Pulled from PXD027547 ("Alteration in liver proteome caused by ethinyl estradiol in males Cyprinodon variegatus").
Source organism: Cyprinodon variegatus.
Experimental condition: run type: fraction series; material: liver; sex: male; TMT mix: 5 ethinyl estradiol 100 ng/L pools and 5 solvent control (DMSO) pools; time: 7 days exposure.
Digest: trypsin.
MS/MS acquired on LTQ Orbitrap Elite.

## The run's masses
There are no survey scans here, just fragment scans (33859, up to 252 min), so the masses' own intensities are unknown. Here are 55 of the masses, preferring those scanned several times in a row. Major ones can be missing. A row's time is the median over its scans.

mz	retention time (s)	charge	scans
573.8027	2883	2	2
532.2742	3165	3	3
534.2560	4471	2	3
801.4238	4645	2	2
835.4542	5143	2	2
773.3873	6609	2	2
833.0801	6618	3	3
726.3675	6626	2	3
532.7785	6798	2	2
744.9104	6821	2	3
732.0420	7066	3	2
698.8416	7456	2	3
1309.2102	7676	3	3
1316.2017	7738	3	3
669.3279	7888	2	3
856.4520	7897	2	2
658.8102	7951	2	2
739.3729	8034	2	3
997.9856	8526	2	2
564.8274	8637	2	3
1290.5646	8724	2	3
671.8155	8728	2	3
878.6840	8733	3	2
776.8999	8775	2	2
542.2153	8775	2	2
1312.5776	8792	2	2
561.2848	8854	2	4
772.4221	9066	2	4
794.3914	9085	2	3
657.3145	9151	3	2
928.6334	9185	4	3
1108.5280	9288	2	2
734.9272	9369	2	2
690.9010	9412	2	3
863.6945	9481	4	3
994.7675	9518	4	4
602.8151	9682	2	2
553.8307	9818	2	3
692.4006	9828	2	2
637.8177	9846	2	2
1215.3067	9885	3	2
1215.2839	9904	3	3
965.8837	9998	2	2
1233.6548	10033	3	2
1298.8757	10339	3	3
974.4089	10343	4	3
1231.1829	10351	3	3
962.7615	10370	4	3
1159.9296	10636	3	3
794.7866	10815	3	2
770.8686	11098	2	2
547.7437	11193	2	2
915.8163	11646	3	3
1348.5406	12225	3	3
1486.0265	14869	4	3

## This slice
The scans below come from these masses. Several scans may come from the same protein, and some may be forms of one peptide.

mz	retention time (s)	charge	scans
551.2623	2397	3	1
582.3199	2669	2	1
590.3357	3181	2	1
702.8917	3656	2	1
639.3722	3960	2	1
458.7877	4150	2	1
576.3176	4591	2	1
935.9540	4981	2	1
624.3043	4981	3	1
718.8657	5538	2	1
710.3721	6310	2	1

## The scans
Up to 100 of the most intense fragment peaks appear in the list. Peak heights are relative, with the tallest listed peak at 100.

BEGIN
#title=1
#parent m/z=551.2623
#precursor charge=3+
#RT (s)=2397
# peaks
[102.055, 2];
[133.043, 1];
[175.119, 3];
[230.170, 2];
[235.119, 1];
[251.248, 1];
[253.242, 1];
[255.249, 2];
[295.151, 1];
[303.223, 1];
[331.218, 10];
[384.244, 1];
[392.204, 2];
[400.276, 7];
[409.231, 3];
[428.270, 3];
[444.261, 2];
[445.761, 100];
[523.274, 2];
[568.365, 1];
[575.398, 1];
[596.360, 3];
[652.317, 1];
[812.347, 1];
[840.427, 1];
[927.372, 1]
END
Fragment annotation:
y1 +R	175.119
y3 +PH	409.231
y4 +N	523.274
y5 +E	652.317
y6 +C(+57.02)	812.347
y7 +D	927.372
b1 +(+229.16)-T	331.218
b2 +P	428.270
b4 +PA	596.360
b6 +ED	840.427
y2-NH3	295.151
y3-NH3	392.204
a1	303.223
a2	400.276
a4	568.365
E immonium	102.055
C(cam) immonium	133.043
intact tag	230.170
Matches: {"(+229.16)-TPPAEDC(+57.02)ENPHR": "99%"}
Protein: Solute carrier family 38 member 3a (A0A3Q2DKQ6)

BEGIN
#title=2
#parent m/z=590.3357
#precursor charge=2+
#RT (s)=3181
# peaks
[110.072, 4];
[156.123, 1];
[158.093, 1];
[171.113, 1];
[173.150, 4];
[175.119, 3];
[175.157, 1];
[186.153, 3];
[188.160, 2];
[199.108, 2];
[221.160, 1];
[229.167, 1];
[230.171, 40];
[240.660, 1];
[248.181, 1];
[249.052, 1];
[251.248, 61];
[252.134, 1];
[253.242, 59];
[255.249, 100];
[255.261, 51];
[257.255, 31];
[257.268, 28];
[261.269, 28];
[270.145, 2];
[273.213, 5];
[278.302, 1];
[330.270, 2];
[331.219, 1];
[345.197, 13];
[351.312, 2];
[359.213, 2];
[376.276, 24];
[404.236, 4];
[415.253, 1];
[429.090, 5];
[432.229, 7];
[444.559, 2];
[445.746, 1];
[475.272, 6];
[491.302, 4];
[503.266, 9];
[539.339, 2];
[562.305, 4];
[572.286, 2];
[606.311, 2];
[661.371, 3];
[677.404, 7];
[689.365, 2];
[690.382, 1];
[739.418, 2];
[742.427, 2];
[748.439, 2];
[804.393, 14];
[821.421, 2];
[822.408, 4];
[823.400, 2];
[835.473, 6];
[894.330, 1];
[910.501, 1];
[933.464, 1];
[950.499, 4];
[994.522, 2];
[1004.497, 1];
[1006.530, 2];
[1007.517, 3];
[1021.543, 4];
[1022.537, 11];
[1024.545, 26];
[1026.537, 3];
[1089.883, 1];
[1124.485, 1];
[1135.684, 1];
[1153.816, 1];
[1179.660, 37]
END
Fragment annotation:
y1 +K(+229.16)	376.276
y2 +D	491.302
y4 +SV	677.404
y5 +A	748.439
y6 +S	835.473
b1 +(+229.16)-D	345.197
b2 +S	432.229
b3 +A	503.266
b5 +SV	689.365
b6 +D	804.393
b4-H2O	572.286
a2	404.236
a3	475.272
a5	661.371
prec	1179.660
intact tag	230.171
Matches: {"(+229.16)-DSASVDK(+229.16)": "90%"}
Protein: Heterogeneous nuclear ribonucleoprotein A/B (A0A3Q2DCI7)

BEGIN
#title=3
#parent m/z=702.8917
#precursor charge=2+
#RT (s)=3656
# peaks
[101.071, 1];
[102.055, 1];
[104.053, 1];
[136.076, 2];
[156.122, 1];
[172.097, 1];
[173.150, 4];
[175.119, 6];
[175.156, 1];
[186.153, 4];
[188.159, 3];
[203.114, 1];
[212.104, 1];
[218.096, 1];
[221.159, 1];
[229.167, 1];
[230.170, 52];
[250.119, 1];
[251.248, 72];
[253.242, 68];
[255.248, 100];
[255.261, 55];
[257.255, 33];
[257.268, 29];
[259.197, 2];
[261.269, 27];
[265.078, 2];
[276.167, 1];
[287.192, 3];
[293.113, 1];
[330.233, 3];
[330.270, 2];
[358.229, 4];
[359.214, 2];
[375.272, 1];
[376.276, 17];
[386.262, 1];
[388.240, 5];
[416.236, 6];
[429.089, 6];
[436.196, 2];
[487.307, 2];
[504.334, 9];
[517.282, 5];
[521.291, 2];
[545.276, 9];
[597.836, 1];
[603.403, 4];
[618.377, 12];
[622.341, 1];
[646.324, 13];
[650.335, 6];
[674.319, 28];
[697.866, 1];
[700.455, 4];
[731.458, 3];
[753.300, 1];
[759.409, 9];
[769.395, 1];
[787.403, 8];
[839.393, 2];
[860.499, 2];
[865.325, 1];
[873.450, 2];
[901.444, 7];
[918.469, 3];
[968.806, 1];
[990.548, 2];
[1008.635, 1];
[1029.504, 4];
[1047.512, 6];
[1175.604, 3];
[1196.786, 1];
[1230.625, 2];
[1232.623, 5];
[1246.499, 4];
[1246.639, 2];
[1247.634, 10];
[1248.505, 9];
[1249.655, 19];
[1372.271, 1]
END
Fragment annotation:
y1 +K(+229.16)	376.276
y2 +Q	504.334
y3 +N	618.377
y4 +I	731.458
y5 +E	860.499
b1 +(+229.16)-G	287.192
b2 +E	416.236
b3 +E	545.276
b4 +E	674.319
b5 +I	787.403
b6 +N	901.444
b7 +Q	1029.504
y2-NH3	487.307
b5-H2O	769.395
a1	259.197
a2	388.240
a3	517.282
a4	646.324
a5	759.409
a6	873.450
Q immonium	101.071
E immonium	102.055
intact tag	230.170
Matches: {"(+229.16)-GEEEINQK(+229.16)": "99%"}
Protein: Myosin heavy chain 10 (A0A3Q2E8X8)

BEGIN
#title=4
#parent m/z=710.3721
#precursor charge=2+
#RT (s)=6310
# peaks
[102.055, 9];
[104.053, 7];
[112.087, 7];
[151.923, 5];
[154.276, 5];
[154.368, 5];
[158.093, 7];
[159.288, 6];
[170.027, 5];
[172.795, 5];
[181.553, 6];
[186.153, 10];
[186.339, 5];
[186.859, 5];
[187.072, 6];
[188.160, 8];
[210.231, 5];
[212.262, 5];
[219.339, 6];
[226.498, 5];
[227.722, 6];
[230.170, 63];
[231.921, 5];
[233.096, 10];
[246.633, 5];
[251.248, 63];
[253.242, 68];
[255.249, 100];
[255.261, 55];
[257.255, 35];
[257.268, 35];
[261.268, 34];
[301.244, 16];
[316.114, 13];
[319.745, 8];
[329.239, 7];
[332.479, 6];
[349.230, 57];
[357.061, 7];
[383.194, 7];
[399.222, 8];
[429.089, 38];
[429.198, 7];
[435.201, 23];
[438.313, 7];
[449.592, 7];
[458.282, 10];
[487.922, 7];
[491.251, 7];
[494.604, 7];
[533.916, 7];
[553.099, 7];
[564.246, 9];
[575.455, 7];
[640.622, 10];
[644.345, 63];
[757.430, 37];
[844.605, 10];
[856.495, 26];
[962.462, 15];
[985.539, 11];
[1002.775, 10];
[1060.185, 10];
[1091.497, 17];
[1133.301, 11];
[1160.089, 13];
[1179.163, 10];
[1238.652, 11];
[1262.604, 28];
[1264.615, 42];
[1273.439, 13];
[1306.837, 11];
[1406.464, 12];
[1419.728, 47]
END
Fragment annotation:
y3 +MER	435.201
y4 +E	564.246
y8	962.462
y9 +E	1091.497
b1 +(+229.16)-V	329.239
b2 +E	458.282
b4 +GE	644.345
b5 +L	757.430
b6 +V	856.495
b7 +E	985.539
y1-NH3	158.093
a1	301.244
prec	1419.728
E immonium	102.055
M immonium	104.053
R-NH3 immonium	112.087
intact tag	230.170
Matches: {"(+229.16)-VEGELVEMER": "99%"}
Protein: Myosin heavy chain 10 (A0A3Q2E8X8)

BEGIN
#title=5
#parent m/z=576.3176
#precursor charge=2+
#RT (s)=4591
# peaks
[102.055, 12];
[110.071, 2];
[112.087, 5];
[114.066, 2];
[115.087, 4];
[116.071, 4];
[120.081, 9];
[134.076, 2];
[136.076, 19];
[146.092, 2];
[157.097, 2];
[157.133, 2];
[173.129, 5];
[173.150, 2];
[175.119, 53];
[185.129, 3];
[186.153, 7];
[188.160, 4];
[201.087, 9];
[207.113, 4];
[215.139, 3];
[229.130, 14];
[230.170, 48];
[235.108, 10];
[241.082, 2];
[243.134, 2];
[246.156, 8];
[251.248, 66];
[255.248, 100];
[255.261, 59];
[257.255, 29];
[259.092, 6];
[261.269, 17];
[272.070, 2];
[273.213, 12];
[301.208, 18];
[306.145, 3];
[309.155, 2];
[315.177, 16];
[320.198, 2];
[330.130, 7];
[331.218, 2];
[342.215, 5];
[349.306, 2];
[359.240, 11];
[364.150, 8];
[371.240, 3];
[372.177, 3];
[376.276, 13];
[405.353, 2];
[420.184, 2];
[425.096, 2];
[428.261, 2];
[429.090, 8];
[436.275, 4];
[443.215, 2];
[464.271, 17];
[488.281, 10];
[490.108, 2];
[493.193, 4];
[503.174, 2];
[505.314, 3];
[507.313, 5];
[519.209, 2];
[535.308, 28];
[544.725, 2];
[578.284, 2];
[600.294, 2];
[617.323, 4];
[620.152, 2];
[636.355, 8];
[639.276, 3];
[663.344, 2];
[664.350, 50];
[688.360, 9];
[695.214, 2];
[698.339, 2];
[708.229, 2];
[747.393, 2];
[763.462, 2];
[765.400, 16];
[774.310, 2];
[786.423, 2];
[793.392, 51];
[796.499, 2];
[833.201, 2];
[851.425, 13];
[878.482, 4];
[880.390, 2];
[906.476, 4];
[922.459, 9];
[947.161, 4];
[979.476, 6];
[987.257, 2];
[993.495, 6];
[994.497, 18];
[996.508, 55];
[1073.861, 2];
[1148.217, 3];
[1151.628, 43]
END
Fragment annotation:
y1 +R	175.119
y2 +A	246.156
y3 +L	359.240
y4 +E	488.281
y5 +E	617.323
y6 +A	688.360
y7 +Y	851.425
b1 +(+229.16)-A	301.208
b2 +Y	464.271
b3 +A	535.308
b4 +E	664.350
b5 +E	793.392
b6 +L	906.476
y2-NH3	229.130
y3-NH3	342.215
y5-NH3	600.294
a1	273.213
a2	436.275
a3	507.313
a4	636.355
a5	765.400
a6	878.482
prec	1151.628
internal-AEE	330.130
internal-YAE	364.150
internal-EEL	372.177
internal-AEEL	443.215
internal-YAEE	493.193
E immonium	102.055
R-NH3 immonium	112.087
Y immonium	136.076
intact tag	230.170
Matches: {"(+229.16)-AYAEELAR": "99%"}
Protein: Hydroxysteroid (17-beta) dehydrogenase 12b (A0A3Q2CDU9)

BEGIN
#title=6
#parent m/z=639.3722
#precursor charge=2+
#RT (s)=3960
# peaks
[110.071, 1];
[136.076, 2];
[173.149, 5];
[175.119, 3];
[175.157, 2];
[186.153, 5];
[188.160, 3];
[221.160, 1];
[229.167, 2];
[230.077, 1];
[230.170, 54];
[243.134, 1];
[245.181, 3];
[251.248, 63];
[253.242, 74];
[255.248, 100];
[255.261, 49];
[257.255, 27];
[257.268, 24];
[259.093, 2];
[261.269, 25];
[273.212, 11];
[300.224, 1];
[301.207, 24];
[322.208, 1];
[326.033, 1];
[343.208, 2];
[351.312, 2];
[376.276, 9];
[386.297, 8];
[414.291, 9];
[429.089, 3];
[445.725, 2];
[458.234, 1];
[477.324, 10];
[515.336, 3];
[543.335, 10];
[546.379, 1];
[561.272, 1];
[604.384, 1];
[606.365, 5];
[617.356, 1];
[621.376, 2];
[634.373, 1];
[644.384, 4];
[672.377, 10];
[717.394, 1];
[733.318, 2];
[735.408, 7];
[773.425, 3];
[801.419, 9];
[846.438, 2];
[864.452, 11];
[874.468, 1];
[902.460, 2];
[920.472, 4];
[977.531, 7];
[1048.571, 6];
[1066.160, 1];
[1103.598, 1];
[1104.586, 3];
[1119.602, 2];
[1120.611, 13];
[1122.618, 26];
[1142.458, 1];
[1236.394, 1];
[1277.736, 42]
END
Fragment annotation:
y1 +K(+229.16)	376.276
y2 +T	477.324
y3 +E	606.365
y4 +E	735.408
y5 +E	864.452
y6 +I	977.531
b1 +(+229.16)-A	301.207
b2 +I	414.291
b3 +E	543.335
b4 +E	672.377
b5 +E	801.419
b6 +T	902.460
y4-H2O	717.394
y5-H2O	846.438
a1	273.212
a2	386.297
a3	515.336
a4	644.384
a5	773.425
a6	874.468
prec	1277.736
intact tag	230.170
Matches: {"(+229.16)-AIEEETK(+229.16)": "99%"}
Protein: Myosin heavy chain 10 (A0A3Q2E8X8)

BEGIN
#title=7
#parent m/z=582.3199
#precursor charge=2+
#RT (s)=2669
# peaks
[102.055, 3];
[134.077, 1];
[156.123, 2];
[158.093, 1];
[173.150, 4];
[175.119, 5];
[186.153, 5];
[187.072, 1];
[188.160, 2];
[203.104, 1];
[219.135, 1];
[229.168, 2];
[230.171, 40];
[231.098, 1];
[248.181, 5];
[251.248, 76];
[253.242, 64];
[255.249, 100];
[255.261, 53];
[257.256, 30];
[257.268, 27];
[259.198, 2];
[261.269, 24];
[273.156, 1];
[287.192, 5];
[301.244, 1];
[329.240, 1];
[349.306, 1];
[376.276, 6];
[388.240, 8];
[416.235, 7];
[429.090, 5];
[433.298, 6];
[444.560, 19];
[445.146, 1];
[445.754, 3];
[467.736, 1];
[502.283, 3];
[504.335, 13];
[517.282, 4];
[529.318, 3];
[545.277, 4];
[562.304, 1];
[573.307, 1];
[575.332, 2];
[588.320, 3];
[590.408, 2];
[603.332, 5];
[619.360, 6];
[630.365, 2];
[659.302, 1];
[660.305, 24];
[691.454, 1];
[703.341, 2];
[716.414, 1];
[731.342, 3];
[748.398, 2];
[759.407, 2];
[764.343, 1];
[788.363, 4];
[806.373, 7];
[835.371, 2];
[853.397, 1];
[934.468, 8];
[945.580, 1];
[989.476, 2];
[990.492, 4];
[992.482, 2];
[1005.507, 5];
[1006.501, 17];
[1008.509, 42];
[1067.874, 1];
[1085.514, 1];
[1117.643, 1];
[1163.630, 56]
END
Fragment annotation:
y1 +K(+229.16)	376.276
y2 +G	433.298
y3 +A	504.335
y4 +D	619.360
y5 +E	748.398
b1 +(+229.16)-G	287.192
b2 +E	416.235
b3 +E	545.277
b4 +D	660.305
b5 +A	731.342
b6 +G	788.363
a1	259.198
a2	388.240
a3	517.282
prec	1163.630
E immonium	102.055
intact tag	230.171
Matches: {"(+229.16)-GEEDAGK(+229.16)": "80%"}
Protein: Heterogeneous nuclear ribonucleoprotein A/B (A0A3Q2DCI7), if the peptide is right

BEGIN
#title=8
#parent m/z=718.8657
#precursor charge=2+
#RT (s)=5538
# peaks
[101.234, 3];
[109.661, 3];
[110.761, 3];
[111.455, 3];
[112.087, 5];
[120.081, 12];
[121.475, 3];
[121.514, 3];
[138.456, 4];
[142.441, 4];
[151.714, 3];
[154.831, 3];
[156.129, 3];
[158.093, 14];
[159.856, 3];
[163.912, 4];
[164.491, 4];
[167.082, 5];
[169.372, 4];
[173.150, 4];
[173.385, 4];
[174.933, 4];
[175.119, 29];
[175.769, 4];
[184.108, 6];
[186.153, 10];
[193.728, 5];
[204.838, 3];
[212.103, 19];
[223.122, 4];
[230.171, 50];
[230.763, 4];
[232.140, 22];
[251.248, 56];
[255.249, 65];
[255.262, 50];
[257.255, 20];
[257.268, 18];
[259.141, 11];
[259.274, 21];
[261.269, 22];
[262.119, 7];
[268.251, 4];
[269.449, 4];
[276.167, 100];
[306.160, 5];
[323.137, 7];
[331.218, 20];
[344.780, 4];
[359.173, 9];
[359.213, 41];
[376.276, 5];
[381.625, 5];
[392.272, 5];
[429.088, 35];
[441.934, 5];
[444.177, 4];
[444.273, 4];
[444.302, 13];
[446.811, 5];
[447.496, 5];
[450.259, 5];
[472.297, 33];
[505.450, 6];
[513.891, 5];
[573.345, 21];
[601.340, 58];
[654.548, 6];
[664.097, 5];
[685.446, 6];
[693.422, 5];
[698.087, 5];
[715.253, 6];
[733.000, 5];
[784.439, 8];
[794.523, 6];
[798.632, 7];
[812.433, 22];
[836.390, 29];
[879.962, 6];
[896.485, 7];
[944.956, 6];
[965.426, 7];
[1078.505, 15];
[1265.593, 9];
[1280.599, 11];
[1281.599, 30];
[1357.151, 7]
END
Fragment annotation:
y1 +R	175.119
y2 +T	276.167
y7	836.390
y8 +E	965.426
b1 +(+229.16)-E	359.213
b2 +L	472.297
b3 +E	601.340
b5 +PN	812.433
y1-NH3	158.093
y2-NH3	259.141
a1	331.218
a2	444.302
a3	573.345
a5	784.439
internal-PNF	359.173
R-NH3 immonium	112.087
F immonium	120.081
intact tag	230.171
Matches: {"(+229.16)-ELEPNFSDTR": "75%"}
Protein: Arpin (A0A3Q2DD10), if the peptide is right

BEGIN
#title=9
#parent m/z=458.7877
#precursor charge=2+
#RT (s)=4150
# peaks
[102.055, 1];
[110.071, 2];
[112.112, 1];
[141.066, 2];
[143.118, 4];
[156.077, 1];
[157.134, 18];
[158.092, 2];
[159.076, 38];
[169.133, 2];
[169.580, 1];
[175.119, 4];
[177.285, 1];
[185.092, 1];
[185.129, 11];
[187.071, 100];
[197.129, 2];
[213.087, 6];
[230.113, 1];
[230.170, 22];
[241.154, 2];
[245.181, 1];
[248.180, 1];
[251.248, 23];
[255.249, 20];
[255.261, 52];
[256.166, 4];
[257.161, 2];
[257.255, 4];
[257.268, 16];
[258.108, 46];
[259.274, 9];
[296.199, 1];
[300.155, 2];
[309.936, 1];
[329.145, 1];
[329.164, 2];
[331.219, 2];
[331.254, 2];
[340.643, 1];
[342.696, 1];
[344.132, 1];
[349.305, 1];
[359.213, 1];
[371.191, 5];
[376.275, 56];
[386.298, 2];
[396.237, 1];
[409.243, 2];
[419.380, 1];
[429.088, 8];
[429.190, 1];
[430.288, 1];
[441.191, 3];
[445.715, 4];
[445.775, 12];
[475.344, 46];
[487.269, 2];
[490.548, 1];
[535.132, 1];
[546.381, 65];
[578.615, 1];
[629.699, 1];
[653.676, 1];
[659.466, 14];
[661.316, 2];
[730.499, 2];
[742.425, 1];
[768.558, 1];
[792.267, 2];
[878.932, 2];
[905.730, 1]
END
Fragment annotation:
y1 +K(+229.16)	376.275
y2 +V	475.344
y3 +A	546.381
y4 +L	659.466
y5 +A	730.499
b2 +DA	187.071
b3 +A	258.108
b4 +L	371.191
a2	159.076
a3	230.113
internal-AL-CO	157.134
internal-AL	185.129
internal-AAL	256.166
intact tag	230.170
Matches: {"DAALAVK(+229.16)": "95%"}
Protein: Zgc:64106 (A0A3Q2EBU8)

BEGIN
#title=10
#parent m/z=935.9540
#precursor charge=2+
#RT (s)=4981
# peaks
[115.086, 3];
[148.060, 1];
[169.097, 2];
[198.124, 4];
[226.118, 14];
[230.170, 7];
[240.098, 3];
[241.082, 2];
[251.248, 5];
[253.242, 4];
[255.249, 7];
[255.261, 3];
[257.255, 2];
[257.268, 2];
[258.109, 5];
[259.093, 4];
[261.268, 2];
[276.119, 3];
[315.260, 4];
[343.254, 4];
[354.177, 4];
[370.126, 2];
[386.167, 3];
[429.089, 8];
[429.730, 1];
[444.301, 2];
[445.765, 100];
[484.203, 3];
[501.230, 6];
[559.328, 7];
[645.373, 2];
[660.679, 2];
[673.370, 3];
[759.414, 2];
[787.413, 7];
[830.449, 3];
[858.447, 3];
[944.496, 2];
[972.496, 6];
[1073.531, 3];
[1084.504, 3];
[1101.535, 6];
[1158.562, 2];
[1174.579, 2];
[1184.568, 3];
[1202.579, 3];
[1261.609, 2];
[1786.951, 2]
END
Fragment annotation:
y1 +E	148.060
y2 +Q	276.119
y4 +PQ	501.230
b1 +(+229.16)-I	343.254
b2 +T	444.301
b3 +D	559.328
b4 +N	673.370
b5 +N	787.413
b6 +A	858.447
b7 +N	972.496
b8 +E	1101.535
b9 +T	1202.579
y2-H2O	258.109
y2-NH3	259.093
y3-H2O	386.167
y4-NH3	484.203
b9-H2O	1184.568
a1	315.260
a4	645.373
a5	759.414
a7	944.496
internal-PQQ	354.177
intact tag	230.170
Matches: {"(+229.16)-ITDNNANETPAPQQE": "99%"}
Protein: Myosin heavy chain 10 (A0A3Q2E8X8)

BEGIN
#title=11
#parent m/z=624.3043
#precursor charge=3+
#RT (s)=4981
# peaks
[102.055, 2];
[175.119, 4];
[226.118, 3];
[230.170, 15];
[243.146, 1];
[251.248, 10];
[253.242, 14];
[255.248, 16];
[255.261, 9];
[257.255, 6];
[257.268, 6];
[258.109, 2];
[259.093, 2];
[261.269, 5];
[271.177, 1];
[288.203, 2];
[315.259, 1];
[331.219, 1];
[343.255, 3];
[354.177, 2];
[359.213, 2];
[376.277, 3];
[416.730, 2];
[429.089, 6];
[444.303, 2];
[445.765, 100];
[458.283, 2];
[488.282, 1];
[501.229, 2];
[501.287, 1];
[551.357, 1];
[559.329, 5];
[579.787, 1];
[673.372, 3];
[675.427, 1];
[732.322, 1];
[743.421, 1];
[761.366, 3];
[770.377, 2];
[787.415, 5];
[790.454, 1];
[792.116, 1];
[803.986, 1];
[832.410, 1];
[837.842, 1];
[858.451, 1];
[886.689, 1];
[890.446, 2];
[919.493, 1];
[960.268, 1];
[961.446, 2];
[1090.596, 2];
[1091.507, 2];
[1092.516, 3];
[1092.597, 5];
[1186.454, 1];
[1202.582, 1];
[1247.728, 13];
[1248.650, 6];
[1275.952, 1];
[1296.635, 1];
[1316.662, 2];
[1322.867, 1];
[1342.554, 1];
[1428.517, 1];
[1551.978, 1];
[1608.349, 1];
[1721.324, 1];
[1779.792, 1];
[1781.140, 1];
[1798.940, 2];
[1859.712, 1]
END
The same neutral mass as scan 10, at another charge and at about the same time. Shared peaks include scan 10's b1, b2, b3, b4, b5, b6, b9 and y4.
Fragment annotation:
y4	501.229
y7 +TPA	770.377
b1 +(+229.16)-I	343.255
b2 +T	444.303
b3 +D	559.329
b4 +N	673.372
b5 +N	787.415
b6 +A	858.451
b9 +NET	1202.582
y2-H2O	258.109
y2-NH3	259.093
a1	315.259
E immonium	102.055
intact tag	230.170
Matches: {"(+229.16)-ITDNNANETPAPQQE": "90%"}
Protein: Myosin heavy chain 10 (A0A3Q2E8X8)

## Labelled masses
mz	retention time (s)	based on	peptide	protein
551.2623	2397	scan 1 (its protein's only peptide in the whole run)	(+229.16)-TPPAEDC(+57.02)ENPHR	Solute carrier family 38 member 3a (A0A3Q2DKQ6) (rests on one peptide)
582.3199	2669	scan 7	(+229.16)-GEEDAGK(+229.16) (uncertain)	Heterogeneous nuclear ribonucleoprotein A/B (A0A3Q2DCI7), if the peptide is right
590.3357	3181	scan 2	(+229.16)-DSASVDK(+229.16)	Heterogeneous nuclear ribonucleoprotein A/B (A0A3Q2DCI7)
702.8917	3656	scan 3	(+229.16)-GEEEINQK(+229.16)	Myosin heavy chain 10 (A0A3Q2E8X8)
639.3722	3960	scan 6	(+229.16)-AIEEETK(+229.16)	Myosin heavy chain 10 (A0A3Q2E8X8)
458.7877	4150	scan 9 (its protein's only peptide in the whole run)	DAALAVK(+229.16)	Zgc:64106 (A0A3Q2EBU8) (rests on one peptide)
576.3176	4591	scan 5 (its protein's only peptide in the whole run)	(+229.16)-AYAEELAR	Hydroxysteroid (17-beta) dehydrogenase 12b (A0A3Q2CDU9) (rests on one peptide)
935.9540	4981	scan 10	(+229.16)-ITDNNANETPAPQQE	Myosin heavy chain 10 (A0A3Q2E8X8)
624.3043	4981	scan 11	(+229.16)-ITDNNANETPAPQQE	Myosin heavy chain 10 (A0A3Q2E8X8)
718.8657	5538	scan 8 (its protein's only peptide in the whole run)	(+229.16)-ELEPNFSDTR (uncertain)	Arpin (A0A3Q2DD10), if the peptide is right (rests on one peptide)
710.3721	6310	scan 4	(+229.16)-VEGELVEMER	Myosin heavy chain 10 (A0A3Q2E8X8)

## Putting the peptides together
- Scans 3, 4, 6, 10 and 11: 4 peptides of Myosin heavy chain 10 (A0A3Q2E8X8). These scans cover residues 871-880, 1099-1106, 1182-1188 and 1965-1979 of its 1979 residues.